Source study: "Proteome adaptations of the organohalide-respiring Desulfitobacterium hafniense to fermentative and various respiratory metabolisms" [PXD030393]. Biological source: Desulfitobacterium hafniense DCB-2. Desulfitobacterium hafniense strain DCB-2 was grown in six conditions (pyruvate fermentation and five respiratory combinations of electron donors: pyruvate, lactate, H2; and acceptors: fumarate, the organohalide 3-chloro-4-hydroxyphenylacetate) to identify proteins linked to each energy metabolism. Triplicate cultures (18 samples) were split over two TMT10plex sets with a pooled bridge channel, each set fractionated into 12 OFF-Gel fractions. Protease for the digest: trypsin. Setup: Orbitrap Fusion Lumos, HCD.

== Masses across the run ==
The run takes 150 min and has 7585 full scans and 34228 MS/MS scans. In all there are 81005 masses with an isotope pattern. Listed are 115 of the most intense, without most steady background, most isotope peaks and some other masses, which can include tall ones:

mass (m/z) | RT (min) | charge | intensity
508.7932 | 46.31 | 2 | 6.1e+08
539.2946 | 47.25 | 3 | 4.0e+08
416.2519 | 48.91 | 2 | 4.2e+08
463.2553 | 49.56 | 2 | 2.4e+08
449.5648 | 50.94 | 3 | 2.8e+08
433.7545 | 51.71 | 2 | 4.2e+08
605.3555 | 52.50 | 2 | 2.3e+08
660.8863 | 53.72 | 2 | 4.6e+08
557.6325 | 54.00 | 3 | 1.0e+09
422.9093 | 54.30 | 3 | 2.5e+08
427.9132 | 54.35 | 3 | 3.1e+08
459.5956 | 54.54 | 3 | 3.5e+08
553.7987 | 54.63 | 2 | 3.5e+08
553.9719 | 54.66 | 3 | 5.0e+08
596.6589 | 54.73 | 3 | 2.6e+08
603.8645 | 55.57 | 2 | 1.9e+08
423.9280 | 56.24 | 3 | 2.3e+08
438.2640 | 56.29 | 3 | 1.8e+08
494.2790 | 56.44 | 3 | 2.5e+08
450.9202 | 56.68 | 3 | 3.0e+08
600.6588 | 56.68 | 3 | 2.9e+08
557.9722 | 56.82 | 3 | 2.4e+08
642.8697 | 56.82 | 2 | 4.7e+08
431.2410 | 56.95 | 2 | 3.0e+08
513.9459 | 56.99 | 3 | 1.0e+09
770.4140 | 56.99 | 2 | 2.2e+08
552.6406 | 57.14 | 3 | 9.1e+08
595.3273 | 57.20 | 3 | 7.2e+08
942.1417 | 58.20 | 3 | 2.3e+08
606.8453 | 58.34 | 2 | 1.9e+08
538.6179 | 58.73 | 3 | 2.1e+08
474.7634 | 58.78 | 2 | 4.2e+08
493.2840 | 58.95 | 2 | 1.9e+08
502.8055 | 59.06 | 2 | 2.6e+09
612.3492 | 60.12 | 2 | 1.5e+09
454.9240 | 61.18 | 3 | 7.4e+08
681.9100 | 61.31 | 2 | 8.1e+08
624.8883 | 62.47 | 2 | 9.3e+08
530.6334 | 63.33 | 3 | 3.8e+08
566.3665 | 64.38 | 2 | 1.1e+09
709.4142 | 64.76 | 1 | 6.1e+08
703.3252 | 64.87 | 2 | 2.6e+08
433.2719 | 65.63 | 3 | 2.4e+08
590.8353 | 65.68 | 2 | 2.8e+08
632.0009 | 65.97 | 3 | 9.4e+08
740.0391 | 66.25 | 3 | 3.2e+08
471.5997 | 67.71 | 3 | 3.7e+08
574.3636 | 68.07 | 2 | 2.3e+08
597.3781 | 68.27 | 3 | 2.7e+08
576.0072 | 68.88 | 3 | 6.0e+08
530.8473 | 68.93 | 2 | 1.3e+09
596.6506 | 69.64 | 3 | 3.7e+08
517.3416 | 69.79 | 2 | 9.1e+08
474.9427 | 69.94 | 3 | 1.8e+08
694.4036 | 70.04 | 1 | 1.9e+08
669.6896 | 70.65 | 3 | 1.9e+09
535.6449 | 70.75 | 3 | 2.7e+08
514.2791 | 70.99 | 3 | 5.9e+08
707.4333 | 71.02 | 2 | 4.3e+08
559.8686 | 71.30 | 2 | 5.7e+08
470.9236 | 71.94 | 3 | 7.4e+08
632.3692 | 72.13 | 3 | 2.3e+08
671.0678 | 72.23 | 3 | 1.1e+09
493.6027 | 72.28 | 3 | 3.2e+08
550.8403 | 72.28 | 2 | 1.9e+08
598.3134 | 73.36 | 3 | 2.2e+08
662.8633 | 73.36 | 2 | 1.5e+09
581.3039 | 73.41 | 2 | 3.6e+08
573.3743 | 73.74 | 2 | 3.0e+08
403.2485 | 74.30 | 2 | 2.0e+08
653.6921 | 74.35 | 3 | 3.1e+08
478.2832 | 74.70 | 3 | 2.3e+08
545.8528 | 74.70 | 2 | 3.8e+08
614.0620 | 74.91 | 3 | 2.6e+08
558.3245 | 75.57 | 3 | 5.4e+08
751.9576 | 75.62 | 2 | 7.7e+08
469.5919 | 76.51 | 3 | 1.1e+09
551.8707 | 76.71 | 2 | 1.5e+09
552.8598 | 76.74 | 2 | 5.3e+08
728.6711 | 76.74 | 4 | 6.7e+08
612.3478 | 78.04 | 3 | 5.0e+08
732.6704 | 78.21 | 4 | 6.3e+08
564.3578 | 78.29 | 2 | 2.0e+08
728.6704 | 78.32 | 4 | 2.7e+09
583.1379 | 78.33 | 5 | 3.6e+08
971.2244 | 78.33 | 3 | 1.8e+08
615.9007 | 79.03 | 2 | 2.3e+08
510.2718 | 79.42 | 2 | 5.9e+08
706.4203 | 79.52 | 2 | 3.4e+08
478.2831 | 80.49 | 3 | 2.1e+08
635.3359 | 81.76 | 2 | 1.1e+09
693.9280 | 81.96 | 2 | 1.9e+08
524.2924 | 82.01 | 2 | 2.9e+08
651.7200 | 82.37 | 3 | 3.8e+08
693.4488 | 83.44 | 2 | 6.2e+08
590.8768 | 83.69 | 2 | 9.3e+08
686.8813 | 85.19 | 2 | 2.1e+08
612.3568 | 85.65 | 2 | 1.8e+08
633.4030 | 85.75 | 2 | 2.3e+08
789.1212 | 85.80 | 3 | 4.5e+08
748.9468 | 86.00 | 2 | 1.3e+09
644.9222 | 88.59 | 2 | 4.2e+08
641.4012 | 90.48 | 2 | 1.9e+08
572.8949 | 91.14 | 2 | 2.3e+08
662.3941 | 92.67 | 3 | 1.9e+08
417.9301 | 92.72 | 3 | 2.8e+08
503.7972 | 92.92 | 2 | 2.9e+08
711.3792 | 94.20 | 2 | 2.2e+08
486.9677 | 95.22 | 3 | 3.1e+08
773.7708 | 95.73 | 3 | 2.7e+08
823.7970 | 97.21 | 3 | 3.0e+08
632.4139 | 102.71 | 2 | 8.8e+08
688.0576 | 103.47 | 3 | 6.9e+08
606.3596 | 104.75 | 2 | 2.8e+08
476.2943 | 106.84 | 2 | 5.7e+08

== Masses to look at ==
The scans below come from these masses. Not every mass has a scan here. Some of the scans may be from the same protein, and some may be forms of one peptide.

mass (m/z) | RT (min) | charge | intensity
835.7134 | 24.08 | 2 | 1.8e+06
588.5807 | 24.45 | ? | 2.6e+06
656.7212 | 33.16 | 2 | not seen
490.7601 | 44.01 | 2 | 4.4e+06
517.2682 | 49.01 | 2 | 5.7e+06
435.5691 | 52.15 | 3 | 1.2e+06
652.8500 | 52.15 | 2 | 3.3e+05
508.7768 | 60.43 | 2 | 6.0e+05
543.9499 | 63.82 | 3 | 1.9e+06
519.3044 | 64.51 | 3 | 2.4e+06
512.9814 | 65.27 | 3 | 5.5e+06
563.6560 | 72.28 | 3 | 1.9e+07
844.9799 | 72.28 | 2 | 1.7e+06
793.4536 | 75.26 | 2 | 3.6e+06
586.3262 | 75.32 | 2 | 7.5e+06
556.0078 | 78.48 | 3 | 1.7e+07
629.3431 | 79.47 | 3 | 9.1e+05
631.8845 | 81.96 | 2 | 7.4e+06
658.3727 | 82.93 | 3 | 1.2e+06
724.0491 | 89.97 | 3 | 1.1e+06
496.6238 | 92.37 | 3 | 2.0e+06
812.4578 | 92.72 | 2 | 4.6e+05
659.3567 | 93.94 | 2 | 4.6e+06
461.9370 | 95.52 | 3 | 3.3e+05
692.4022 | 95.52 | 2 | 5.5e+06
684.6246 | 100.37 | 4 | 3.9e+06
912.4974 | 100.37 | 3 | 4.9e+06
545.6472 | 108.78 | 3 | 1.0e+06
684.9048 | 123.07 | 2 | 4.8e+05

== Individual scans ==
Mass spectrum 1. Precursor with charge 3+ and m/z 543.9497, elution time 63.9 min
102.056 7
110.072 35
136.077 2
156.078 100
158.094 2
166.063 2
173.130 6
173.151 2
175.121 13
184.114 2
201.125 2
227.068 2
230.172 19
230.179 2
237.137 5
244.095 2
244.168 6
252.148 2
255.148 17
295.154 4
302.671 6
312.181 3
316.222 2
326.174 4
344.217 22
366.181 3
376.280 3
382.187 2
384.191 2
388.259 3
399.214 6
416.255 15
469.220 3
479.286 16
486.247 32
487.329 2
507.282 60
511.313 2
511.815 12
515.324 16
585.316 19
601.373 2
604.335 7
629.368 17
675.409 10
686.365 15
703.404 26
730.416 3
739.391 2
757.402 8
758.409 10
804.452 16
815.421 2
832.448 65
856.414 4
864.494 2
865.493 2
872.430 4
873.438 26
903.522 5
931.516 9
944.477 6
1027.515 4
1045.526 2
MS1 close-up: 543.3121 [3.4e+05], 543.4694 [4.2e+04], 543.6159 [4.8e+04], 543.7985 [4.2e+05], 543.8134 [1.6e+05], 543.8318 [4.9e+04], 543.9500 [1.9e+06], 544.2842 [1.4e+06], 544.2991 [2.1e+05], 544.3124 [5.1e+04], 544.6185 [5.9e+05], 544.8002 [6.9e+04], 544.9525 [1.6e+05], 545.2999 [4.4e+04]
Likeliest peptide: [TMT6plex]-WVNEDATVSSHR, 99%
Protein: Imidazole glycerol phosphate synthase subunit HisH (hisH, B8FP22)
Assignments:
m/z 110.072: H immonium
m/z 486.247: y4
m/z 873.438: b5
m/z 585.316: y5
m/z 230.172: cleaved tag
m/z 629.368: b3
m/z 515.324: b2
m/z 686.365: y6
m/z 416.255: b1
m/z 175.121: y1
m/z 758.409: b4
m/z 757.402: y7
m/z 102.056: E immonium
m/z 944.477: b6
m/z 399.214: y3
m/z 1027.515: b7-H2O
m/z 295.154: y2-NH3
m/z 872.430: y8
m/z 856.414: b5-NH3
m/z 388.259: a1
m/z 469.220: y4-NH3
m/z 312.181: y2
m/z 730.416: a4
m/z 815.421: precursor++
m/z 487.329: a2
m/z 1045.526: b7
m/z 158.094: y1-NH3
m/z 739.391: y7-H2O
m/z 601.373: a3
m/z 382.187: y3-NH3

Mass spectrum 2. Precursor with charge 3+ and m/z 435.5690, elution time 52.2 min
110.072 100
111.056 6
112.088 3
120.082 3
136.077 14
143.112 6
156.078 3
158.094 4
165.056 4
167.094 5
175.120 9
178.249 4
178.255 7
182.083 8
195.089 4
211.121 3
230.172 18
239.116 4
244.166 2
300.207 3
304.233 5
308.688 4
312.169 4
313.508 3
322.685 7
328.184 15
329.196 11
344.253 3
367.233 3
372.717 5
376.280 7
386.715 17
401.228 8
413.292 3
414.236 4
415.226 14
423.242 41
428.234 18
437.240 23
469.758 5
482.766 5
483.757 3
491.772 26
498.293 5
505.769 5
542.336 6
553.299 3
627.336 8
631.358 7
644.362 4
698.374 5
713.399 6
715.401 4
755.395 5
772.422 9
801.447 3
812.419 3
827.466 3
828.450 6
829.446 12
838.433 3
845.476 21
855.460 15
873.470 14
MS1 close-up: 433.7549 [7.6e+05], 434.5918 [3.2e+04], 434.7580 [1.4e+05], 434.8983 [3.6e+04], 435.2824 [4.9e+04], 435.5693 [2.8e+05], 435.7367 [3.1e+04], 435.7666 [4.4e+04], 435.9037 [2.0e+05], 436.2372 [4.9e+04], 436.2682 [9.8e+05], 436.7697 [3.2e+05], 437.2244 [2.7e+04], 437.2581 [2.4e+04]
Likeliest peptide: [TMT6plex]-REEAGTHLY, 99%
Protein: GCN5-related N-acetyltransferase (Dhaf_2123, B8FS21)
Assignments:
m/z 110.072: H immonium
m/z 437.240: b6++
m/z 845.476: a6
m/z 428.234: b6-H2O++
m/z 230.172: cleaved tag
m/z 386.715: b5++
m/z 855.460: b6-H2O
m/z 873.470: b6
m/z 136.077: Y immonium
m/z 772.422: b5
m/z 182.083: y1
m/z 627.336: b3-NH3
m/z 322.685: b3++
m/z 505.769: b7++
m/z 498.293: b2-NH3
m/z 755.395: b5-NH3
m/z 698.374: b4-NH3
m/z 644.362: b3
m/z 239.116: TH internal
m/z 715.401: b4
m/z 211.121: TH-CO internal
m/z 112.088: R-NH3 immonium

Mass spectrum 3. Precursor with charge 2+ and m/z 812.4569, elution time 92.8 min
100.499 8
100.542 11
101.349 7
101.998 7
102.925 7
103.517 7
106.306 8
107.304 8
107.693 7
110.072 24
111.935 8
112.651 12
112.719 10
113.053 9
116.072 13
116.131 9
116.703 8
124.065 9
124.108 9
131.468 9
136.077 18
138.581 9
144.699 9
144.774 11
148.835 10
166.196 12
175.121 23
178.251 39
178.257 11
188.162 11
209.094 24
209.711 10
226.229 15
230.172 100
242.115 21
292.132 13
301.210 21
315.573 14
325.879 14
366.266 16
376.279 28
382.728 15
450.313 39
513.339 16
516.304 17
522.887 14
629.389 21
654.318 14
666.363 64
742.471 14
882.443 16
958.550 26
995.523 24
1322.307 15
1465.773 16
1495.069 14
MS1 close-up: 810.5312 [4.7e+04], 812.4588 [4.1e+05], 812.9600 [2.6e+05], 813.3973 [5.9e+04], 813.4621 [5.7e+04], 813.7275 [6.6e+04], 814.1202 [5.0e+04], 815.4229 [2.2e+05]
Likeliest peptide: [TMT6plex]-ANTILTDAYGLSR, 99%
Protein: endopeptidase La (Dhaf_4930, B8G0I8)
Assignments:
m/z 230.172: cleaved tag
m/z 666.363: y6
m/z 958.550: b7
m/z 995.523: y9
m/z 175.121: y1
m/z 629.389: b4
m/z 301.210: b1
m/z 136.077: Y immonium
m/z 516.304: b3
m/z 882.443: y8
m/z 742.471: b5
m/z 292.132: AYG internal

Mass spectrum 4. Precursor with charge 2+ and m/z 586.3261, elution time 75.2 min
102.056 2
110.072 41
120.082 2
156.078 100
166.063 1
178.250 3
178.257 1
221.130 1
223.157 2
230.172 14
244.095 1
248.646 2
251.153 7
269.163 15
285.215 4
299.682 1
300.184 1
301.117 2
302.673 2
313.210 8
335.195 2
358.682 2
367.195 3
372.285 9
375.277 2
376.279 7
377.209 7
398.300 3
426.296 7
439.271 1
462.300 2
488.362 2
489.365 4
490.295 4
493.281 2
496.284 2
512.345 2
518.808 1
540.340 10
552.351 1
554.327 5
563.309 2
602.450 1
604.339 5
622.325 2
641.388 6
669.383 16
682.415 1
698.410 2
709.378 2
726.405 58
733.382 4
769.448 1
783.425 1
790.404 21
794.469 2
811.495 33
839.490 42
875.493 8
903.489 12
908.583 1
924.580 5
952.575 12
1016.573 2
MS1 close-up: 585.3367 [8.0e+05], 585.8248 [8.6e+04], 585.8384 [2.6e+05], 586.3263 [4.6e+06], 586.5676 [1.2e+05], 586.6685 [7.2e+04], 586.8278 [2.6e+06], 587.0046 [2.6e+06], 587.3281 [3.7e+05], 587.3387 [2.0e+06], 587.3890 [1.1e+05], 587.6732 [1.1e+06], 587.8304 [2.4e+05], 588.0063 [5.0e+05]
Likeliest peptide: [TMT6plex]-M[Oxidation]INEGLLH, 99%
Protein: Extracellular solute-binding protein family 1 (Dhaf_2583, B8FVA1)
Assignments:
m/z 156.078: y1
m/z 726.405: b5-CH4SO
m/z 839.490: b6-CH4SO
m/z 110.072: H immonium
m/z 790.404: b5
m/z 669.383: b4-CH4SO
m/z 269.163: y2
m/z 230.172: cleaved tag
m/z 903.489: b6
m/z 952.575: b7-CH4SO
m/z 540.340: b3-CH4SO
m/z 875.493: a6
m/z 426.296: b2-CH4SO
m/z 251.153: y2-H2O
m/z 377.209: b1
m/z 554.327: precursor-CH4SO++
m/z 604.339: b3
m/z 490.295: b2
m/z 733.382: b4
m/z 1016.573: b7
m/z 102.056: E immonium
m/z 462.300: a2
m/z 301.117: NEG internal
m/z 439.271: y4
m/z 244.095: NE internal

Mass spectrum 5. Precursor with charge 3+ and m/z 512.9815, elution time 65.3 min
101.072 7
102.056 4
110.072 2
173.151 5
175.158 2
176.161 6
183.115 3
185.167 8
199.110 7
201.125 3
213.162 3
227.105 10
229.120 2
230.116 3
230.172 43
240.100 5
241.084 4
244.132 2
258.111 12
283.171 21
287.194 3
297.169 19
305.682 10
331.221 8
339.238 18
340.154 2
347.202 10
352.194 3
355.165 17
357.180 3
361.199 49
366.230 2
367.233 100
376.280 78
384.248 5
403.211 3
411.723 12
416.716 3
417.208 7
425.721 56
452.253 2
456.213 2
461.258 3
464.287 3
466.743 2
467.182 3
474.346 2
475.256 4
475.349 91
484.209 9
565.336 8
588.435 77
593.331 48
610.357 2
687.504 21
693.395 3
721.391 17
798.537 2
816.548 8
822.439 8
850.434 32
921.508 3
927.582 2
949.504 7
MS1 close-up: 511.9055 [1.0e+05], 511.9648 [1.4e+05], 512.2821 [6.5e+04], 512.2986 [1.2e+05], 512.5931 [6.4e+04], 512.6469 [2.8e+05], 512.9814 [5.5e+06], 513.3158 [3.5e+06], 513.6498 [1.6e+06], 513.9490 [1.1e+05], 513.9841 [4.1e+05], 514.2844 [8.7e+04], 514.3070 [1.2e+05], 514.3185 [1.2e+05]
Likeliest peptide: [TMT6plex]-HPEQEVLVK[TMT6plex], 99%
Protein: endopeptidase La (Dhaf_4930, B8G0I8)
Assignments:
m/z 367.233: b1
m/z 475.349: y2
m/z 376.280: y1
m/z 588.435: y3
m/z 425.721: b5++
m/z 361.199: b4++
m/z 593.331: b3
m/z 230.172: cleaved tag
m/z 850.434: b5
m/z 687.504: y4
m/z 297.169: b3++
m/z 339.238: a1
m/z 721.391: b4
m/z 355.165: PEQ internal
m/z 258.111: EQ internal
m/z 227.105: PE internal
m/z 484.209: PEQE internal
m/z 822.439: a5
m/z 816.548: y5
m/z 565.336: a3
m/z 185.167: VL-CO internal
m/z 199.110: PE-CO internal
m/z 949.504: b6
m/z 417.208: b5-NH3++
m/z 101.072: Q immonium
m/z 240.100: EQ-H2O internal
m/z 475.256: b6++
m/z 102.056: E immonium
m/z 693.395: a4
m/z 213.162: VL internal
m/z 416.716: b5-H2O++
m/z 921.508: a6
m/z 357.180: QEV internal
m/z 230.116: EQ-CO internal
m/z 201.125: EV-CO internal
m/z 352.194: b4-H2O++
m/z 464.287: b2
m/z 798.537: y5-H2O
m/z 229.120: EV internal
m/z 927.582: y6-NH3
m/z 110.072: H immonium
m/z 466.743: b6-NH3++

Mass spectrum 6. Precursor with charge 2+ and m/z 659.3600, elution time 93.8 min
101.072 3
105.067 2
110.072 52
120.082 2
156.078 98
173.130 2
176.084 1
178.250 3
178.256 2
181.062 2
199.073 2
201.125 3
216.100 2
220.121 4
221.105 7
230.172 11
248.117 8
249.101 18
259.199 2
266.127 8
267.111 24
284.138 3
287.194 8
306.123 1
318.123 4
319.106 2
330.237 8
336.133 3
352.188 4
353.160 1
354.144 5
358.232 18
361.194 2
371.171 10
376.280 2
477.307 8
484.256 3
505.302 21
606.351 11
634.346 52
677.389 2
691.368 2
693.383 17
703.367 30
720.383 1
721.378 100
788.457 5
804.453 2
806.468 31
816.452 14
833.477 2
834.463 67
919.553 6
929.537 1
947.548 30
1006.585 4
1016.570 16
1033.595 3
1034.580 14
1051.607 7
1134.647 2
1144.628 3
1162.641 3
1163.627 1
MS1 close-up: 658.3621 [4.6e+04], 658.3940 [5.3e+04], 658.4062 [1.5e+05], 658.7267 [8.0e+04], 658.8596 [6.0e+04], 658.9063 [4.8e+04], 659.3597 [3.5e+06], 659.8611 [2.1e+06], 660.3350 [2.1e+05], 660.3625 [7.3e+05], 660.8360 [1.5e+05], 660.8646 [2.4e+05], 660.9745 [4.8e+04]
Likeliest peptide: [TMT6plex]-GAFESLLSQH, 99%
Protein: Diguanylate cyclase/phosphodiesterase with PAS/PAC sensor(S) (Dhaf_4544, B8FWP7)
Assignments:
m/z 721.378: b5
m/z 156.078: y1
m/z 834.463: b6
m/z 110.072: H immonium
m/z 634.346: b4
m/z 806.468: a6
m/z 703.367: b5-H2O
m/z 947.548: b7
m/z 267.111: y2-NH3
m/z 505.302: b3
m/z 358.232: b2
m/z 693.383: a5
m/z 1016.570: b8-H2O
m/z 816.452: b6-H2O
m/z 1034.580: b8
m/z 606.351: a4
m/z 230.172: cleaved tag
m/z 371.171: y3
m/z 330.237: a2
m/z 477.307: a3
m/z 266.127: y2-H2O
m/z 287.194: b1
m/z 919.553: a7
m/z 354.144: y3-NH3
m/z 1006.585: a8
m/z 1162.641: b9
m/z 201.125: SL internal
m/z 101.072: Q immonium
m/z 1144.628: b9-H2O
m/z 284.138: y2
m/z 484.256: y4
m/z 216.100: SQ internal
m/z 120.082: F immonium
m/z 173.130: SL-CO internal
m/z 259.199: a1
m/z 1134.647: a9
m/z 353.160: y3-H2O
m/z 929.537: b7-H2O

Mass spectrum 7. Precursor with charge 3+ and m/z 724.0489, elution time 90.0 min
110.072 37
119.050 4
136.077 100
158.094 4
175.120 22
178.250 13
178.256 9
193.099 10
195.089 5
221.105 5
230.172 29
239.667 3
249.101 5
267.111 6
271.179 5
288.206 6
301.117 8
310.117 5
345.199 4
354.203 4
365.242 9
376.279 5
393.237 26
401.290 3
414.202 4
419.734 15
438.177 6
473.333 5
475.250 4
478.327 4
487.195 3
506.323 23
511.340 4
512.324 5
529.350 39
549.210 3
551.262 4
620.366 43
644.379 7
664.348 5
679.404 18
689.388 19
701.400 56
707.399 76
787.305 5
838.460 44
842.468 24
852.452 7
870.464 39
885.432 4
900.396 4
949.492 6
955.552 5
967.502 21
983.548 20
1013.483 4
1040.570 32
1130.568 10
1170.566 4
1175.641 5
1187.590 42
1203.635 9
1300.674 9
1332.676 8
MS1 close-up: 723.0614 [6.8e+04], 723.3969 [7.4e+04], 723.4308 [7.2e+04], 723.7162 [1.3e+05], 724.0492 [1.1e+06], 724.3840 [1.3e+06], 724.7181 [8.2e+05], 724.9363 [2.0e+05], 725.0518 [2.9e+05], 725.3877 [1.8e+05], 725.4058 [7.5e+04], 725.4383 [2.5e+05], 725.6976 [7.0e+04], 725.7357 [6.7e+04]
Likeliest peptide: [TMT6plex]-YINSYLGYEHGDQLLR, 99%
Protein: Diguanylate cyclase/phosphodiesterase with PAS/PAC sensor(S) (Dhaf_4544, B8FWP7)
Assignments:
m/z 136.077: Y immonium
m/z 707.399: b4
m/z 701.400: y6
m/z 838.460: y7
m/z 620.366: b3
m/z 1187.590: y10
m/z 529.350: y4
m/z 870.464: b5
m/z 110.072: H immonium
m/z 1040.570: b7
m/z 230.172: cleaved tag
m/z 393.237: b1
m/z 842.468: a5
m/z 506.323: b2
m/z 175.120: y1
m/z 967.502: y8
m/z 983.548: b6
m/z 689.388: b4-H2O
m/z 679.404: a4
m/z 419.734: y7++
m/z 1130.568: y9
m/z 1203.635: b8
m/z 365.242: a1
m/z 1300.674: y11
m/z 1332.676: b9
m/z 301.117: GDQ internal
m/z 644.379: y5
m/z 852.452: b5-H2O
m/z 288.206: y2
m/z 438.177: HGDQ internal
m/z 949.492: y8-H2O
m/z 267.111: EH internal
m/z 1175.641: a8
m/z 195.089: HG internal
m/z 512.324: y4-NH3
m/z 249.101: EH-H2O internal
m/z 955.552: a6
m/z 310.117: HGD internal
m/z 271.179: y2-NH3
m/z 885.432: b13++
m/z 511.340: y4-H2O
m/z 475.250: y8-H2O++
m/z 1170.566: y10-NH3
m/z 158.094: y1-NH3
m/z 478.327: a2
m/z 414.202: GDQL internal
m/z 401.290: y3
m/z 487.195: GYEH internal

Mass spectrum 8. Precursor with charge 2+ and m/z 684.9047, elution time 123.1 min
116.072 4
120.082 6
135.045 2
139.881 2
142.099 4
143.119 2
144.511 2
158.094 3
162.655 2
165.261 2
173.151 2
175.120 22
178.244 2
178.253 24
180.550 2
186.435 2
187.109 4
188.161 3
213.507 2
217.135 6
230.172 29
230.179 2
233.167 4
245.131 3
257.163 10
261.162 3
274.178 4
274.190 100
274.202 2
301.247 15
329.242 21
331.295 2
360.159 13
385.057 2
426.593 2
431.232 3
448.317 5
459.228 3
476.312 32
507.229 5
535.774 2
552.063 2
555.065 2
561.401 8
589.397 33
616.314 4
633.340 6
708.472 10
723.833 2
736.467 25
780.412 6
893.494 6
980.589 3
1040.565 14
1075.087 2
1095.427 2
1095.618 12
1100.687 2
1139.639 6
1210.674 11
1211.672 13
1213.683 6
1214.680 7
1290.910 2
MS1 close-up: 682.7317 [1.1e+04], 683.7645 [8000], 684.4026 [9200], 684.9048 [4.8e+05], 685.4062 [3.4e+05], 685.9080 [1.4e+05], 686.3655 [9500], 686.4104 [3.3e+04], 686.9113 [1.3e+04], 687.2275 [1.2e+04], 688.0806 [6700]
Likeliest peptide: [TMT6plex]-VFLFPFDVR, 99%
Protein: Putative restriction endonuclease domain-containing protein (Dhaf_1002, B8FYH5)
Assignments:
m/z 274.190: y2
m/z 589.397: b3
m/z 476.312: b2
m/z 230.172: cleaved tag
m/z 736.467: b4
m/z 175.120: y1
m/z 329.242: b1
m/z 301.247: a1
m/z 1040.565: y8
m/z 360.159: PFD internal
m/z 1095.618: b7
m/z 257.163: y2-NH3
m/z 708.472: a4
m/z 561.401: a3
m/z 633.340: y5
m/z 120.082: F immonium
m/z 217.135: FP-CO internal
m/z 893.494: y7
m/z 780.412: y6
m/z 448.317: a2
m/z 507.229: FPFD internal
m/z 616.314: y5-NH3
m/z 233.167: FL-CO internal
m/z 261.162: FL internal
m/z 158.094: y1-NH3
m/z 459.228: PFDV internal
m/z 980.589: b6
m/z 245.131: FP internal

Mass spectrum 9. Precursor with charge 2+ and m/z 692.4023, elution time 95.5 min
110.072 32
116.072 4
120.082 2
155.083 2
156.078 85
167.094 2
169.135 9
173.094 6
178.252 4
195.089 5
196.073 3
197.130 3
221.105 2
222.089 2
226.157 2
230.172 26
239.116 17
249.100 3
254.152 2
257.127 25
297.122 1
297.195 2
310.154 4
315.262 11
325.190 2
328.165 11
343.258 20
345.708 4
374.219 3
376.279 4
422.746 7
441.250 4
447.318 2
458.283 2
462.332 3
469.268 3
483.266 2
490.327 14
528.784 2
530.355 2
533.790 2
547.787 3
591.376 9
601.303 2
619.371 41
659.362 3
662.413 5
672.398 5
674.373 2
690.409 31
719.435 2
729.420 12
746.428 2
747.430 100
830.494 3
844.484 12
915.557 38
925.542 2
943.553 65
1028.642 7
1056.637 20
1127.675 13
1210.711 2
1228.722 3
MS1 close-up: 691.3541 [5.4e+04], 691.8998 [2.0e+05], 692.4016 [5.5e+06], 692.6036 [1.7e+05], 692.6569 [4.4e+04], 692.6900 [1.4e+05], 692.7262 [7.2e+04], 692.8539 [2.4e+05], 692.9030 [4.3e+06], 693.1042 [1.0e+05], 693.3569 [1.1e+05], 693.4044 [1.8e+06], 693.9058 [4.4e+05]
Likeliest peptide: [TMT6plex]-IFEAGPVIATH, 99%
Protein: DegV family protein (Dhaf_2801, B8FXA6)
Assignments:
m/z 747.430: b5
m/z 156.078: y1
m/z 943.553: b7
m/z 619.371: b3
m/z 915.557: a7
m/z 110.072: H immonium
m/z 690.409: b4
m/z 230.172: cleaved tag
m/z 257.127: y2
m/z 1056.637: b8
m/z 343.258: b1
m/z 239.116: y2-H2O
m/z 490.327: b2
m/z 1127.675: b9
m/z 844.484: b6
m/z 729.420: b5-H2O
m/z 315.262: a1
m/z 328.165: y3
m/z 169.135: PV-CO internal
m/z 591.376: a3
m/z 1028.642: a8
m/z 173.094: AT internal
m/z 672.398: b4-H2O
m/z 662.413: a4
m/z 310.154: y3-H2O
m/z 441.250: y4
m/z 197.130: PV internal
m/z 462.332: a2
m/z 1228.722: b10
m/z 1210.711: b10-H2O
m/z 155.083: GP internal
m/z 719.435: a5
m/z 120.082: F immonium
m/z 254.152: GPV internal
m/z 325.190: AGPV internal
m/z 925.542: b7-H2O

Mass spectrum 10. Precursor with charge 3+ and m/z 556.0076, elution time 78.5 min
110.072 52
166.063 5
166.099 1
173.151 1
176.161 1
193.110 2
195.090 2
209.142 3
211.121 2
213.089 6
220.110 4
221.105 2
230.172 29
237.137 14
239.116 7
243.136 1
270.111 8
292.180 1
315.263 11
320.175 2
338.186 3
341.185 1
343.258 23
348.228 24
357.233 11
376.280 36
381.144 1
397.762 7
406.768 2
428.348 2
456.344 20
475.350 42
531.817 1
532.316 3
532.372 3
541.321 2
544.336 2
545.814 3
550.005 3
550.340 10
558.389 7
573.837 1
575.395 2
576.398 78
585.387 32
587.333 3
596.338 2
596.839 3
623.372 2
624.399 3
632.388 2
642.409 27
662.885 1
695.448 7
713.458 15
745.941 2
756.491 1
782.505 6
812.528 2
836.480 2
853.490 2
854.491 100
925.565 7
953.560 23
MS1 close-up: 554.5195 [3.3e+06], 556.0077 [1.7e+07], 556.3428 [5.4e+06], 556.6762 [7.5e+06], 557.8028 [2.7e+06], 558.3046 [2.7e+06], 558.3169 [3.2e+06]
Likeliest peptide: [TMT6plex]-ILEGPDVHTVK[TMT6plex], 99%
Protein: Endolytic murein transglycosylase (mltG, B8FQB6)
Assignments:
m/z 854.491: b6
m/z 576.398: y3
m/z 110.072: H immonium
m/z 475.350: y2
m/z 376.280: y1
m/z 585.387: b3
m/z 230.172: cleaved tag
m/z 642.409: b4
m/z 348.228: y4-H2O++
m/z 343.258: b1
m/z 953.560: b7
m/z 456.344: b2
m/z 713.458: y4
m/z 237.137: VH internal
m/z 357.233: y4++
m/z 315.263: a1
m/z 270.111: GPD internal
m/z 239.116: HT internal
m/z 695.448: y4-H2O
m/z 558.389: y3-H2O
m/z 397.762: y5-H2O++
m/z 925.565: a7
m/z 213.089: PD internal
m/z 209.142: VH-CO internal
m/z 545.814: b8++
m/z 550.005: precursor-H2O+++
m/z 587.333: b9-H2O++
m/z 338.186: VHT internal
m/z 532.316: y8-H2O++
m/z 596.839: y9-H2O++
m/z 624.399: b4-H2O
m/z 428.348: a2
m/z 320.175: VHT-H2O internal
m/z 406.768: y5++
m/z 221.105: HT-H2O internal
m/z 541.321: y8++
m/z 836.480: b6-H2O
m/z 596.338: b9++
m/z 812.528: y5
m/z 211.121: HT-CO internal
m/z 243.136: LE internal

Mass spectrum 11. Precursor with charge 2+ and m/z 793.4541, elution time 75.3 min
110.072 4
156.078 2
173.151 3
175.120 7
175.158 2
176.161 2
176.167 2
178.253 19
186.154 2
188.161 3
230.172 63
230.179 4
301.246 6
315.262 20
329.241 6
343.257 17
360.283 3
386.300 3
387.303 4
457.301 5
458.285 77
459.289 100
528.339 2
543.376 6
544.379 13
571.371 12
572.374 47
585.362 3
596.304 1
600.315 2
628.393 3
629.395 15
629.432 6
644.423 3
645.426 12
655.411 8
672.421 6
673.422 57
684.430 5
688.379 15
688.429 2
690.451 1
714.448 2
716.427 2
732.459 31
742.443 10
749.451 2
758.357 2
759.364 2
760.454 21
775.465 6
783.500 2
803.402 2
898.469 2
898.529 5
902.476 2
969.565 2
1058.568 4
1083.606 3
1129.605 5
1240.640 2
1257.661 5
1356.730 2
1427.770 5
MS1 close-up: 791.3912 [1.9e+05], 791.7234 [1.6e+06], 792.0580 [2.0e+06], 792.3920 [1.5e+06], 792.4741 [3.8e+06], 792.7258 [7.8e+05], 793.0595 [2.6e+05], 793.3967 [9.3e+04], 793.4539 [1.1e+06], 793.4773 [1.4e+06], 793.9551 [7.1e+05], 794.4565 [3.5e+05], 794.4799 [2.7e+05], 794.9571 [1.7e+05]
Likeliest peptide: [TMT6plex]-VQAGVVDANLGSAR, 45%; or [TMT6plex]-VQAGVVDANIGSAR, 45%
Protein: GCN5-related N-acetyltransferase (Dhaf_2123, B8FS21)
Assignments, assuming the first:
m/z 230.172: cleaved tag
m/z 688.379: y7
m/z 175.120: y1
m/z 329.241: b1
m/z 301.246: a1
m/z 684.430: b5
m/z 898.529: b7
m/z 457.301: b2
m/z 1257.661: y13
m/z 1129.605: y12
m/z 1058.568: y11
m/z 585.362: b4
m/z 1083.606: b9
m/z 783.500: b6
m/z 600.315: y6-NH3
m/z 528.339: b3
m/z 902.476: y9
m/z 969.565: b8
m/z 1240.640: y13-NH3
m/z 803.402: y8

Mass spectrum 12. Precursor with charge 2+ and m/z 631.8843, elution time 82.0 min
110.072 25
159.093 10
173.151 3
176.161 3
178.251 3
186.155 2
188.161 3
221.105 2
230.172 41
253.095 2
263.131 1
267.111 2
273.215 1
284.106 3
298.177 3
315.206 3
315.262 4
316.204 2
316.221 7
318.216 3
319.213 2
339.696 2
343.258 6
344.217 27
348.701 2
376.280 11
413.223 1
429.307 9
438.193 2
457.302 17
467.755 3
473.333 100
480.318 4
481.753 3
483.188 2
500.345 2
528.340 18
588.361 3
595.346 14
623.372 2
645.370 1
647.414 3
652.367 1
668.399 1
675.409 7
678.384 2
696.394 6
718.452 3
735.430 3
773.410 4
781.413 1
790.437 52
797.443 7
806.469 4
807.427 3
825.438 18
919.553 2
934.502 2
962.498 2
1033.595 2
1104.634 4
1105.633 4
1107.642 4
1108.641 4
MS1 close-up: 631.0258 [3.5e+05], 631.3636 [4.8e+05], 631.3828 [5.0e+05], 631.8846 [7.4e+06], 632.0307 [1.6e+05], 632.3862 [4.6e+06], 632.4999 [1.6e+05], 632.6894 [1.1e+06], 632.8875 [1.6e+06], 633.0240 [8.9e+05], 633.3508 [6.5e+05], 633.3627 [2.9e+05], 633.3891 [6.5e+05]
Likeliest peptide: [TMT6plex]-NLAFDPK[TMT6plex], 99%
Protein: Extracellular solute-binding protein family 1 (Dhaf_2583, B8FVA1)
Assignments:
m/z 473.333: y2
m/z 790.437: b5
m/z 230.172: cleaved tag
m/z 344.217: b1
m/z 528.340: b3
m/z 457.302: b2
m/z 376.280: y1
m/z 429.307: a2
m/z 675.409: b4
m/z 316.221: a1
m/z 773.410: b5-NH3
m/z 806.469: y5
m/z 588.361: y3
m/z 735.430: y4
m/z 647.414: a4
m/z 500.345: a3
m/z 919.553: y6
m/z 623.372: precursor-NH3++

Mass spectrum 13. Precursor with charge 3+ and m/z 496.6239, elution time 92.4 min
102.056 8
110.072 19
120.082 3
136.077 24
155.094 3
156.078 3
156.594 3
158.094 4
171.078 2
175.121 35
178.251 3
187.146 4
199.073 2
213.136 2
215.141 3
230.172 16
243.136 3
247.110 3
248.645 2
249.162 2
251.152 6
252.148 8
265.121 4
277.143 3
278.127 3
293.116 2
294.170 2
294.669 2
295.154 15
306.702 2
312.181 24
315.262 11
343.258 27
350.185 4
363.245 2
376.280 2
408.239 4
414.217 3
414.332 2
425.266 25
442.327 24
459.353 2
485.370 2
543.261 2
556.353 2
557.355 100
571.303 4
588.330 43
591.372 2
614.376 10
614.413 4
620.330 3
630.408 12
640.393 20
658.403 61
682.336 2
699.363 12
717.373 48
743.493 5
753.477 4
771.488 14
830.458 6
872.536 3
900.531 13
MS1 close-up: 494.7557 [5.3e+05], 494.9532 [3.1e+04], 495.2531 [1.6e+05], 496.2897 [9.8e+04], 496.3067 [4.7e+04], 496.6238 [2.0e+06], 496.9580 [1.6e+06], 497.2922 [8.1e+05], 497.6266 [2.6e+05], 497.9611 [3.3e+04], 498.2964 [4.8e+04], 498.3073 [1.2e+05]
Likeliest peptide: [TMT6plex]-IVDTLEYLHR, 99%
Protein: DegV family protein (Dhaf_2801, B8FXA6)
Assignments:
m/z 557.355: b3
m/z 658.403: b4
m/z 717.373: y5
m/z 588.330: y4
m/z 175.121: y1
m/z 343.258: b1
m/z 425.266: y3
m/z 136.077: Y immonium
m/z 312.181: y2
m/z 442.327: b2
m/z 640.393: b4-H2O
m/z 110.072: H immonium
m/z 230.172: cleaved tag
m/z 295.154: y2-NH3
m/z 771.488: b5
m/z 900.531: b6
m/z 699.363: y5-H2O
m/z 630.408: a4
m/z 315.262: a1
m/z 102.056: E immonium
m/z 830.458: y6
m/z 251.152: LH internal
m/z 743.493: a5
m/z 158.094: y1-NH3
m/z 265.121: EY-CO internal
m/z 187.146: TL-CO internal
m/z 408.239: y3-NH3
m/z 571.303: y4-NH3
m/z 753.477: b5-H2O
m/z 350.185: y5-H2O++
m/z 156.594: y2++
m/z 414.217: YLH internal
m/z 215.141: TL internal
m/z 243.136: LE internal
m/z 872.536: a6
m/z 414.332: a2
m/z 294.669: y4++
m/z 294.170: y2-H2O
m/z 293.116: EY internal
m/z 213.136: y3++
m/z 543.261: EYLH internal

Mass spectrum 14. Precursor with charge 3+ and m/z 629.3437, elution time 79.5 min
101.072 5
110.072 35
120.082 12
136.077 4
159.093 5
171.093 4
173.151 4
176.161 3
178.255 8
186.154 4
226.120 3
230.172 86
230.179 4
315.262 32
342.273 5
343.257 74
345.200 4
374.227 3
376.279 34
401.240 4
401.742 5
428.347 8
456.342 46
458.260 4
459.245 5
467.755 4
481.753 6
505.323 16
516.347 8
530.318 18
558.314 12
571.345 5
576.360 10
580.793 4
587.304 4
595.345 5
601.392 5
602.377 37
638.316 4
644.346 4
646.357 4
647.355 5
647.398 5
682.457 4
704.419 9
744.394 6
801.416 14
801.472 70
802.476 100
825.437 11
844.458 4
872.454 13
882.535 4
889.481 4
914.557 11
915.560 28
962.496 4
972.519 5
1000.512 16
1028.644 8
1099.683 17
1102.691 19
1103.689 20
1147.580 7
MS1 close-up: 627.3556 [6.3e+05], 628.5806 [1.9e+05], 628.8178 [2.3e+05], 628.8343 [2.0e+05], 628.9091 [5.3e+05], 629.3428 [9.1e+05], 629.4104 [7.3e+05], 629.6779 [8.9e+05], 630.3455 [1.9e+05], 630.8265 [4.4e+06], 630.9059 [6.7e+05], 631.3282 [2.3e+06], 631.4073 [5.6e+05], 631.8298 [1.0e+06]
Likeliest peptide: [TMT6plex]-DNVWGAQFHPEK[TMT6plex], 99%
Protein: Imidazole glycerol phosphate synthase subunit HisH (hisH, B8FP22)
Assignments:
m/z 230.172: cleaved tag
m/z 602.377: y3
m/z 110.072: H immonium
m/z 376.279: y1
m/z 530.318: a3
m/z 505.323: y2
m/z 1000.512: b7
m/z 801.416: b5
m/z 872.454: b6
m/z 120.082: F immonium
m/z 558.314: b3
m/z 1147.580: b8
m/z 744.394: b4
m/z 101.072: Q immonium
m/z 159.093: W immonium
m/z 459.245: b2
m/z 972.519: a7
m/z 345.200: b1
m/z 844.458: a6
Probable second peptide in the scan: [TMT6plex]-IIPGAAEK[TMT6plex] [z=2] - b2 456.342, y3 576.360, y4 647.398, y5 704.419, y6 801.472, y7 914.557

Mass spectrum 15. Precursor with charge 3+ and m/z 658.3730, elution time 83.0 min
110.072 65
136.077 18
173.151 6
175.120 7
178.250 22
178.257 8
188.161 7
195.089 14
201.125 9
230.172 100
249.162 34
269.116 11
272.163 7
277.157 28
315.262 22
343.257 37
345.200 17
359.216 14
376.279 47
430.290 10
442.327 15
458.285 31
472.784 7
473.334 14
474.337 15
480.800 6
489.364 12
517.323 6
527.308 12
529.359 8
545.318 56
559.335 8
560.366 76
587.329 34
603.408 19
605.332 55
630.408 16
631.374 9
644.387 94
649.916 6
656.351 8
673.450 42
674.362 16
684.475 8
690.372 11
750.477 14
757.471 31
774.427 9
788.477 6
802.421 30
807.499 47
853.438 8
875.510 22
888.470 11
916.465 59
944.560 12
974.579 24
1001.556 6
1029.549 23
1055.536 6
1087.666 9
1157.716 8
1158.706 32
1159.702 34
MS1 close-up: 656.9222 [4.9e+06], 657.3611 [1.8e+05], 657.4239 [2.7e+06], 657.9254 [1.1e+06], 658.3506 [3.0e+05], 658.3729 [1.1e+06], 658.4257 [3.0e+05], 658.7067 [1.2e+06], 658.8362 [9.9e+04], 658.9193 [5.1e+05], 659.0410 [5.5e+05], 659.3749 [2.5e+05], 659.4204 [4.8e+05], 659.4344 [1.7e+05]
Likeliest peptide: [TMT6plex]-DIESQNLHGFNIK[TMT6plex], 99%
Protein: Peptidase M56 BlaR1 (Dhaf_3222, B8G1I8)
Assignments:
m/z 230.172: cleaved tag
m/z 110.072: H immonium
m/z 916.465: b6
m/z 807.499: y5
m/z 376.279: y1
m/z 587.329: b3
m/z 458.285: b2
m/z 802.421: b5
m/z 1029.549: b7
m/z 603.408: y3
m/z 345.200: b1
m/z 674.362: b4
m/z 750.477: y4
m/z 489.364: y2
m/z 944.560: y6
m/z 888.470: a6
m/z 430.290: a2
m/z 774.427: a5
m/z 559.335: a3
m/z 656.351: b4-H2O
m/z 472.784: y6++
m/z 1001.556: a7

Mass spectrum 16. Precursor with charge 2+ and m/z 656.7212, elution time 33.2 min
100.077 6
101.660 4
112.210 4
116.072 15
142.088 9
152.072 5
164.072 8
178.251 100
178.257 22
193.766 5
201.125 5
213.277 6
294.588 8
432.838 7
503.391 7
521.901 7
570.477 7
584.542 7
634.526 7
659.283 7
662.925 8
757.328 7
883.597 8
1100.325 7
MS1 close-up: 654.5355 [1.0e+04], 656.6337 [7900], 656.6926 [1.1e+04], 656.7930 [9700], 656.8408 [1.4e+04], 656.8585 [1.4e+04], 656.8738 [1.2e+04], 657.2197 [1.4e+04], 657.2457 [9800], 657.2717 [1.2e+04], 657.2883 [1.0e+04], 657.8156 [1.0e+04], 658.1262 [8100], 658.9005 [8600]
Likeliest peptide: none found

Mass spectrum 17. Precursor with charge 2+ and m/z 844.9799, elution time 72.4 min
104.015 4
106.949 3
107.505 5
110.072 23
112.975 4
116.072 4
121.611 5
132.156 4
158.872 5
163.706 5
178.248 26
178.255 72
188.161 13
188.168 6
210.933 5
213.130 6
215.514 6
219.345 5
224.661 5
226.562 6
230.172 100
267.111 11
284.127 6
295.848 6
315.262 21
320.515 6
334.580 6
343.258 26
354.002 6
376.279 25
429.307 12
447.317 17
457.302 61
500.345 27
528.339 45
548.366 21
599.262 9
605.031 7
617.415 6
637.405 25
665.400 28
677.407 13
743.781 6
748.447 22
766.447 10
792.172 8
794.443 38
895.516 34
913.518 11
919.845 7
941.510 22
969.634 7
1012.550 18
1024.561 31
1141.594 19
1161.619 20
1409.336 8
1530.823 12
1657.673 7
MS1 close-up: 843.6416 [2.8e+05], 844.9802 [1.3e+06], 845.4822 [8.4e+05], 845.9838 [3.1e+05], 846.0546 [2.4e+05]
Likeliest peptide: [TMT6plex]-LNAHEFAETAK[TMT6plex], 99%
Protein: DNA mismatch repair protein MutL (mutL, B8FWE6)
Assignments:
m/z 230.172: cleaved tag
m/z 457.302: b2
m/z 528.339: b3
m/z 794.443: b5
m/z 895.516: y6
m/z 1024.561: y7
m/z 665.400: b4
m/z 500.345: a3
m/z 343.258: b1
m/z 637.405: a4
m/z 376.279: y1
m/z 110.072: H immonium
m/z 941.510: b6
m/z 748.447: y5
m/z 548.366: y3
m/z 315.262: a1
m/z 1161.619: y8
m/z 1141.594: b8
m/z 1012.550: b7
m/z 447.317: y2
m/z 677.407: y4
m/z 429.307: a2
m/z 913.518: a6
m/z 267.111: HE internal
m/z 766.447: a5

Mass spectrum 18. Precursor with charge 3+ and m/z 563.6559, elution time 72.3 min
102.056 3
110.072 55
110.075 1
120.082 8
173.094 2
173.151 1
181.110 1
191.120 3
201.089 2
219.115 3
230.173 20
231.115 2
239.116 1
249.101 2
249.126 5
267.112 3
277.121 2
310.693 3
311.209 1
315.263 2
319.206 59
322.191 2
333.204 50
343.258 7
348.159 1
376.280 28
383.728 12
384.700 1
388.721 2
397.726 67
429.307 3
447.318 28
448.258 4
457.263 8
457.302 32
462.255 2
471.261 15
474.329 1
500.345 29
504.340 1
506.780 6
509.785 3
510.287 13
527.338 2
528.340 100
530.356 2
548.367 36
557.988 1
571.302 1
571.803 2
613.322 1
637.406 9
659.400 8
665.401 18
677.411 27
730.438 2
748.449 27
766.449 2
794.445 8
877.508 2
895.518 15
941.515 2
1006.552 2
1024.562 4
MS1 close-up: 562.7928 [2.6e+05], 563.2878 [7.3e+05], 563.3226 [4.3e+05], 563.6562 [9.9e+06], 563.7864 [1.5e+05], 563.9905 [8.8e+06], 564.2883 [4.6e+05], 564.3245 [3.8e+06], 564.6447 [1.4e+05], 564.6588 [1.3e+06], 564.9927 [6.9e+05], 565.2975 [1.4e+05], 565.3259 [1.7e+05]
The same neutral mass as scan 17, at another charge and at about the same time. Shared peaks include that scan's b6, y1, y2, y3, y4, y5, y6 and y7.
Likeliest peptide: [TMT6plex]-LNAHEFAETAK[TMT6plex], 99%
Protein: DNA mismatch repair protein MutL (mutL, B8FWE6)
Assignments:
m/z 528.340: b3
m/z 397.726: b5++
m/z 110.072: H immonium
m/z 333.204: b4++
m/z 548.367: y3
m/z 457.302: b2
m/z 500.345: a3
m/z 376.280: y1
m/z 447.318: y2
m/z 677.411: y4
m/z 748.449: y5
m/z 230.173: cleaved tag
m/z 665.401: b4
m/z 895.518: y6
m/z 471.261: b6++
m/z 637.406: a4
m/z 794.445: b5
m/z 120.082: F immonium
m/z 659.400: y4-H2O
m/z 343.258: b1
m/z 506.780: b7++
m/z 249.126: EF-CO internal
m/z 1024.562: y7
m/z 448.258: y6++
m/z 102.056: E immonium
m/z 219.115: FA internal
m/z 267.112: HE internal
m/z 429.307: a2
m/z 191.120: FA-CO internal
m/z 315.263: a1
m/z 730.438: y5-H2O
m/z 277.121: EF internal
m/z 201.089: AE internal
m/z 766.449: a5
m/z 571.803: b8++ iso1
m/z 530.356: y3-H2O
m/z 1006.552: y7-H2O
m/z 877.508: y6-H2O
m/z 941.515: b6
m/z 388.721: b5-H2O++
m/z 462.255: b6-H2O++
m/z 249.101: HE-H2O internal
m/z 173.094: TA internal
m/z 571.302: b8++
m/z 348.159: EFA internal
m/z 239.116: HE-CO internal

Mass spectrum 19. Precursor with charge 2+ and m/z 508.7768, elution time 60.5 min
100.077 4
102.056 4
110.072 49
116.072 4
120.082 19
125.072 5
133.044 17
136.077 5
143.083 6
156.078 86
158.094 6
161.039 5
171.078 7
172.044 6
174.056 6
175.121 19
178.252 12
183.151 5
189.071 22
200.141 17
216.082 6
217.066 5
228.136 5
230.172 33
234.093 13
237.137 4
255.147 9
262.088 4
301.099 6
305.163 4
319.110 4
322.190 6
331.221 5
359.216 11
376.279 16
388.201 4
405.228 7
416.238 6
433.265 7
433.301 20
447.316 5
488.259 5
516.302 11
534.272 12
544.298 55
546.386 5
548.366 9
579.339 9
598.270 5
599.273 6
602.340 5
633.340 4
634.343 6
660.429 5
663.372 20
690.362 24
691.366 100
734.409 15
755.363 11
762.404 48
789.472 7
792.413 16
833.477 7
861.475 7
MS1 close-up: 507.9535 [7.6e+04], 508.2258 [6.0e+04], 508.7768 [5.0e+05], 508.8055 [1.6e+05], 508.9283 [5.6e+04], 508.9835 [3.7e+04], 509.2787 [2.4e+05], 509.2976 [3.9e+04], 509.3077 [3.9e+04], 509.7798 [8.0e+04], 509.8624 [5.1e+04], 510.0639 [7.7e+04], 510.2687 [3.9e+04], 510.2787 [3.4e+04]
Likeliest peptide: [TMT6plex]-EGQFAVH, 95%
Protein: Diguanylate cyclase/phosphodiesterase with PAS/PAC sensor(S) (Dhaf_4544, B8FWP7)
Assignments:
m/z 691.366: b4
m/z 156.078: y1
m/z 544.298: b3
m/z 110.072: H immonium
m/z 762.404: b5
m/z 230.172: cleaved tag
m/z 663.372: a4
m/z 120.082: F immonium
m/z 734.409: a5
m/z 359.216: b1
m/z 516.302: a3
m/z 255.147: y2
m/z 833.477: a6
m/z 861.475: b6
m/z 416.238: b2
m/z 331.221: a1
m/z 237.137: y2-H2O
m/z 102.056: E immonium

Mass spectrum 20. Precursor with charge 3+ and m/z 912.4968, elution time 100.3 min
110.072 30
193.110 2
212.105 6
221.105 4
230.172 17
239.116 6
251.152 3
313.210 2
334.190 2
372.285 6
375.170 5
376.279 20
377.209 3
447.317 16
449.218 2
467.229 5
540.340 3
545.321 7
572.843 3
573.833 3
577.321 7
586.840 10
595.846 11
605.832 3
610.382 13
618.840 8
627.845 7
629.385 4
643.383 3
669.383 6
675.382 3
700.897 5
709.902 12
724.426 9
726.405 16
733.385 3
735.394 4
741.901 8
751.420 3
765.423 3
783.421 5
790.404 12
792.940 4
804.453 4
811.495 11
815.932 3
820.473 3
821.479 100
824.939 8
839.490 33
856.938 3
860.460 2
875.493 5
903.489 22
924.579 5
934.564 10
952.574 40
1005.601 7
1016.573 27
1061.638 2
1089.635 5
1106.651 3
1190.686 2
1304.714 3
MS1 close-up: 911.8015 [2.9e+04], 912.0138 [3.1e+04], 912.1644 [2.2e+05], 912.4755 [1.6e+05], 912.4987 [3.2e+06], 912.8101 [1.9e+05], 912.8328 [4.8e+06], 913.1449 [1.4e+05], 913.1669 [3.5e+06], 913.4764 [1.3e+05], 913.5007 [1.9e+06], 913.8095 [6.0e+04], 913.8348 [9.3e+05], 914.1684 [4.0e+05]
Against scan 4, the neutral mass is about 1563.83 Da heavier. The peaks in common include that scan's b1, b4, b5, b6 and b7.
Likeliest peptide: [TMT6plex]-M[Oxidation]INEGLLHTIDM[Oxidation]TAIPNYAK[TMT6plex], 99%
Protein: Extracellular solute-binding protein family 1 (Dhaf_2583, B8FVA1)
Assignments:
m/z 821.479: y5
m/z 952.574: b7-CH4SO
m/z 839.490: b6-CH4SO
m/z 110.072: H immonium
m/z 1016.573: b7
m/z 903.489: b6
m/z 376.279: y1
m/z 230.172: cleaved tag
m/z 447.317: y2
m/z 726.405: b5-CH4SO
m/z 610.382: y3
m/z 790.404: b5
m/z 934.564: y6
m/z 724.426: y4
m/z 618.840: b9-H2O++
m/z 741.901: b11++
m/z 1005.601: y7
m/z 545.321: y8-NH3++
m/z 627.845: b9++
m/z 577.321: b8++
m/z 212.105: PN internal
m/z 239.116: HT internal
m/z 669.383: b4-CH4SO
m/z 875.493: a6
m/z 1089.635: b8-CH4SO
m/z 375.170: PNY internal
m/z 467.229: HTID internal
m/z 783.421: y12-NH3++
m/z 804.453: y5-NH3
m/z 221.105: HT-H2O internal
m/z 540.340: b3-CH4SO
m/z 377.209: b1
m/z 733.385: b4
m/z 1106.651: y8
m/z 251.152: LH internal
m/z 856.938: b13-H2O++
m/z 1304.714: y10-CH4SO
m/z 675.382: b10-H2O++
m/z 860.460: y13++
m/z 1190.686: b9-CH4SO

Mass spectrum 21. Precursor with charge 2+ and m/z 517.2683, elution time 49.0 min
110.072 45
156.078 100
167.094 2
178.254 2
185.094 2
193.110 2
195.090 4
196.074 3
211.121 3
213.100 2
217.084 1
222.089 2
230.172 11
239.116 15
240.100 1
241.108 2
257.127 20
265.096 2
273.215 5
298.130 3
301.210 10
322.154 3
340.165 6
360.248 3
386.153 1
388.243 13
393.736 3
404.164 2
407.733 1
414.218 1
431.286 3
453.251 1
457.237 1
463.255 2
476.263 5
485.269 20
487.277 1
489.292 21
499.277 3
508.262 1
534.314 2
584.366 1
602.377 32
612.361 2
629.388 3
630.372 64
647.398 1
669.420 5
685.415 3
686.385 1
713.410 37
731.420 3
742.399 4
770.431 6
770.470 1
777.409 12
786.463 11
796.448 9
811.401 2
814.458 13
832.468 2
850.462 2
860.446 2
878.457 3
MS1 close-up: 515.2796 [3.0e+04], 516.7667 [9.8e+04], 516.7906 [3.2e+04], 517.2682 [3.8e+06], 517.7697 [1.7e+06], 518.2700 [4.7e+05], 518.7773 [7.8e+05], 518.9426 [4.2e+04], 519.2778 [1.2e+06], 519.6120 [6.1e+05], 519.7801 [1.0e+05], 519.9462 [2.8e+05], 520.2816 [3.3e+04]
Likeliest peptide: [TMT6plex]-ASEIM[Oxidation]TH, 98%
Protein: Putative signal transduction protein with CBS domains (Dhaf_1032, B8FZL8)
Assignments:
m/z 156.078: y1
m/z 630.372: b4
m/z 110.072: H immonium
m/z 713.410: b5-CH4SO
m/z 602.377: a4
m/z 489.292: a3
m/z 485.269: precursor-CH4SO++
m/z 257.127: y2
m/z 239.116: y2-H2O
m/z 388.243: b2
m/z 814.458: b6-CH4SO
m/z 777.409: b5
m/z 230.172: cleaved tag
m/z 301.210: b1
m/z 340.165: y3-CH4SO
m/z 273.215: a1
m/z 878.457: b6
m/z 360.248: a2
m/z 499.277: b3-H2O
m/z 404.164: y3
m/z 850.462: a6
m/z 860.446: b6-H2O
m/z 612.361: b4-H2O
m/z 453.251: y4-CH4SO
m/z 508.262: precursor-H2O++
m/z 217.084: SE internal
m/z 386.153: y3-H2O

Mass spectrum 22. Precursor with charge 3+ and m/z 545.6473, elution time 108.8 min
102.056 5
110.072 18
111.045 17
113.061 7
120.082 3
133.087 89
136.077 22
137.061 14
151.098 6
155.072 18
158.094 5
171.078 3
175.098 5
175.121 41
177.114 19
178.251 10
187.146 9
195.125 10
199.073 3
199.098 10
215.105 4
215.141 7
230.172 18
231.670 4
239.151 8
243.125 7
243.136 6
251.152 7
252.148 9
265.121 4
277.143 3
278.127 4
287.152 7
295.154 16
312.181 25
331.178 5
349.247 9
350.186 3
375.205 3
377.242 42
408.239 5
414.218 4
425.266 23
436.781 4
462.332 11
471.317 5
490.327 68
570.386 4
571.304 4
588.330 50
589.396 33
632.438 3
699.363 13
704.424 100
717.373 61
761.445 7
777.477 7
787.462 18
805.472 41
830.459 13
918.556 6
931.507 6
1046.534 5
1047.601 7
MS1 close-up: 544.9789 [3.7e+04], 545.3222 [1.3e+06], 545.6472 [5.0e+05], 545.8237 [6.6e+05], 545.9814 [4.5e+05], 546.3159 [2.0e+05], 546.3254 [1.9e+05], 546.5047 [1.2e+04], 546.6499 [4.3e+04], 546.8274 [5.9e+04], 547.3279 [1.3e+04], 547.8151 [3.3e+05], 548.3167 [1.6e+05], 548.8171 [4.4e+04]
Against scan 13, this peptide measures about 147.07 Da heavier. Shared peaks include scan 13's y1, y2, y3, y4, y5 and y6. Moved by the same mass: that scan's b1 to 490.327 (b2 here), b2 to 589.396 (b3 here), b3 to 704.424 (b4 here), b4 to 805.472 (b5 here), b5 to 918.556 (b6 here).
Likeliest peptide: [TMT6plex]-FIVDTLEYLHR, 99%
Protein: DegV family protein (Dhaf_2801, B8FXA6)
Assignments:
m/z 704.424: b4
m/z 490.327: b2
m/z 717.373: y5
m/z 588.330: y4
m/z 377.242: b1
m/z 805.472: b5
m/z 175.121: y1
m/z 589.396: b3
m/z 312.181: y2
m/z 425.266: y3
m/z 136.077: Y immonium
m/z 230.172: cleaved tag
m/z 110.072: H immonium
m/z 787.462: b5-H2O
m/z 295.154: y2-NH3
m/z 699.363: y5-H2O
m/z 830.459: y6
m/z 462.332: a2
m/z 349.247: a1
m/z 187.146: TL-CO internal
m/z 1047.601: b7
m/z 777.477: a5
m/z 251.152: LH internal
m/z 215.141: TL internal
m/z 931.507: y7
m/z 243.136: LE internal
m/z 918.556: b6
m/z 1046.534: y8
m/z 102.056: E immonium
m/z 158.094: y1-NH3
m/z 408.239: y3-NH3
m/z 215.105: VD internal
m/z 571.304: y4-NH3
m/z 414.218: YLH internal
m/z 120.082: F immonium
m/z 350.186: y5-H2O++

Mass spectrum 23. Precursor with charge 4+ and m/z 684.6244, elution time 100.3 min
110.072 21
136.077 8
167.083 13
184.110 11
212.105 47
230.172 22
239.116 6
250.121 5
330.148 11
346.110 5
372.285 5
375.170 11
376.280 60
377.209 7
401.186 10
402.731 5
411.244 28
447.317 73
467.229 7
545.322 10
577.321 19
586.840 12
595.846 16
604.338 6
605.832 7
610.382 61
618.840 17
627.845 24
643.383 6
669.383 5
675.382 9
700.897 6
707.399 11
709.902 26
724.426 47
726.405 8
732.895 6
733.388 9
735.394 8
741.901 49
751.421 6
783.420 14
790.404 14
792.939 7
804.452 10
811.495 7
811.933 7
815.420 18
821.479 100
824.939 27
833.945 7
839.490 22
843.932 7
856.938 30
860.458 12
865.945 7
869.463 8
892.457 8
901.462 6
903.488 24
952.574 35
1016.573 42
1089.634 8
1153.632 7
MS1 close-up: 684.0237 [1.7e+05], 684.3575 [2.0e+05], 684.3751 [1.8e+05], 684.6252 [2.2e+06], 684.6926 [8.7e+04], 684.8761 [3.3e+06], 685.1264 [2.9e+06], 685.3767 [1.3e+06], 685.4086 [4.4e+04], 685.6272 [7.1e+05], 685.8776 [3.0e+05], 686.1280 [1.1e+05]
The same neutral mass as scan 20, at another charge and at about the same time. Shared peaks include scan 20's b9++, b11++, y1, y2, y3, y4, y5 and y13++.
Likeliest peptide: [TMT6plex]-M[Oxidation]INEGLLHTIDM[Oxidation]TAIPNYAK[TMT6plex], 99%
Protein: Extracellular solute-binding protein family 1 (Dhaf_2583, B8FVA1)
Assignments:
m/z 821.479: y5
m/z 447.317: y2
m/z 610.382: y3
m/z 376.280: y1
m/z 741.901: b11++
m/z 724.426: y4
m/z 212.105: PN internal
m/z 1016.573: b7
m/z 952.574: b7-CH4SO
m/z 856.938: b13-H2O++
m/z 411.244: y5++
m/z 903.488: b6
m/z 627.845: b9++
m/z 839.490: b6-CH4SO
m/z 230.172: cleaved tag
m/z 110.072: H immonium
m/z 577.321: b8++
m/z 815.420: b12++
m/z 618.840: b9-H2O++
m/z 790.404: b5
m/z 783.420: y12-NH3++
m/z 860.458: y13++
m/z 184.110: PN-CO internal
m/z 707.399: y4-NH3
m/z 375.170: PNY internal
m/z 804.452: y5-NH3
m/z 675.382: b10-H2O++
m/z 733.388: b4
m/z 726.405: b5-CH4SO
m/z 136.077: Y immonium
m/z 1089.634: y8-NH3
m/z 892.457: b14-H2O++
m/z 865.945: b13++
m/z 377.209: b1
m/z 467.229: HTID internal
m/z 1153.632: b8
m/z 732.895: b11-H2O++
m/z 901.462: b14++
m/z 604.338: b3
m/z 239.116: HT internal
m/z 669.383: b4-CH4SO
m/z 402.731: y5-NH3++

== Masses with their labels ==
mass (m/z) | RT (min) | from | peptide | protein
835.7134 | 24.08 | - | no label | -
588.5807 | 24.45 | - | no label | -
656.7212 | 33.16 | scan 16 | no label | -
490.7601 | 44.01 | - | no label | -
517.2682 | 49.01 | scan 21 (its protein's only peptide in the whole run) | [TMT6plex]-ASEIM[Oxidation]TH | Putative signal transduction protein with CBS domains (B8FZL8) (rests on one peptide)
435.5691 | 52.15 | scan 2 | [TMT6plex]-REEAGTHLY | GCN5-related N-acetyltransferase (B8FS21)
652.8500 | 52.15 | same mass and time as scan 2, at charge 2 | [TMT6plex]-REEAGTHLY | GCN5-related N-acetyltransferase (B8FS21)
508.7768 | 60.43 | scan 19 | [TMT6plex]-EGQFAVH | Diguanylate cyclase/phosphodiesterase with PAS/PAC sensor(S) (B8FWP7)
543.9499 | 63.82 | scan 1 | [TMT6plex]-WVNEDATVSSHR | hisH
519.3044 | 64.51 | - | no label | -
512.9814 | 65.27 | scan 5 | [TMT6plex]-HPEQEVLVK[TMT6plex] | endopeptidase La (B8G0I8)
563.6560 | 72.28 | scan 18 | [TMT6plex]-LNAHEFAETAK[TMT6plex] | mutL
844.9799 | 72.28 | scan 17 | [TMT6plex]-LNAHEFAETAK[TMT6plex] | mutL
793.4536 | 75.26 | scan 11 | [TMT6plex]-VQAGVVDANLGSAR (I or L uncertain) | GCN5-related N-acetyltransferase (B8FS21)
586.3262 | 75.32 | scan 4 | [TMT6plex]-M[Oxidation]INEGLLH | Extracellular solute-binding protein family 1 (B8FVA1)
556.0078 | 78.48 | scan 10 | [TMT6plex]-ILEGPDVHTVK[TMT6plex] | mltG
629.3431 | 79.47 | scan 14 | [TMT6plex]-DNVWGAQFHPEK[TMT6plex] | hisH
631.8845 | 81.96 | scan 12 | [TMT6plex]-NLAFDPK[TMT6plex] | Extracellular solute-binding protein family 1 (B8FVA1)
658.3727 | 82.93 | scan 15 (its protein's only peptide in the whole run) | [TMT6plex]-DIESQNLHGFNIK[TMT6plex] | Peptidase M56 BlaR1 (B8G1I8) (rests on one peptide)
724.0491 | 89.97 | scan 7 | [TMT6plex]-YINSYLGYEHGDQLLR | Diguanylate cyclase/phosphodiesterase with PAS/PAC sensor(S) (B8FWP7)
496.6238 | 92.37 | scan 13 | [TMT6plex]-IVDTLEYLHR | DegV family protein (B8FXA6)
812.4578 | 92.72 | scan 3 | [TMT6plex]-ANTILTDAYGLSR | endopeptidase La (B8G0I8)
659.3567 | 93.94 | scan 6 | [TMT6plex]-GAFESLLSQH | Diguanylate cyclase/phosphodiesterase with PAS/PAC sensor(S) (B8FWP7)
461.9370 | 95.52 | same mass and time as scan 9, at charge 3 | [TMT6plex]-IFEAGPVIATH | DegV family protein (B8FXA6)
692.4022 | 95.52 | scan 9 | [TMT6plex]-IFEAGPVIATH | DegV family protein (B8FXA6)
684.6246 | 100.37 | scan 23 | [TMT6plex]-M[Oxidation]INEGLLHTIDM[Oxidation]TAIPNYAK[TMT6plex] | Extracellular solute-binding protein family 1 (B8FVA1)
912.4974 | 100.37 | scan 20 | [TMT6plex]-M[Oxidation]INEGLLHTIDM[Oxidation]TAIPNYAK[TMT6plex] | Extracellular solute-binding protein family 1 (B8FVA1)
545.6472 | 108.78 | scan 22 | [TMT6plex]-FIVDTLEYLHR | DegV family protein (B8FXA6)
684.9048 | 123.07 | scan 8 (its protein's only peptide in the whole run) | [TMT6plex]-VFLFPFDVR | Putative restriction endonuclease domain-containing protein (B8FYH5) (rests on one peptide)

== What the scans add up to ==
- Scans 1 and 14: 2 peptides of Imidazole glycerol phosphate synthase subunit HisH (hisH, B8FP22). These scans cover residues 173-184 and 199-210 of its 211 residues.
- Scans 2 and 11: 2 peptides of GCN5-related N-acetyltransferase (Dhaf_2123, B8FS21). These scans cover residues 61-69 and 132-145 of its 179 residues.
- Scans 3 and 5: 2 peptides of endopeptidase La (Dhaf_4930, B8G0I8). These scans cover residues 433-445 and 448-456 of its 652 residues.
- Scans 4, 12, 20 and 23: 3 peptides of Extracellular solute-binding protein family 1 (Dhaf_2583, B8FVA1). These scans cover residues 93-112 and 119-125 of its 349 residues.
- Scans 6, 7 and 19: 3 peptides of Diguanylate cyclase/phosphodiesterase with PAS/PAC sensor(S) (Dhaf_4544, B8FWP7). These scans cover residues 171-180, 202-217 and 343-349 of its 596 residues.
- Scans 9, 13 and 22: 3 peptides of DegV family protein (Dhaf_2801, B8FXA6). These scans cover residues 159-169 and 259-269 of its 284 residues.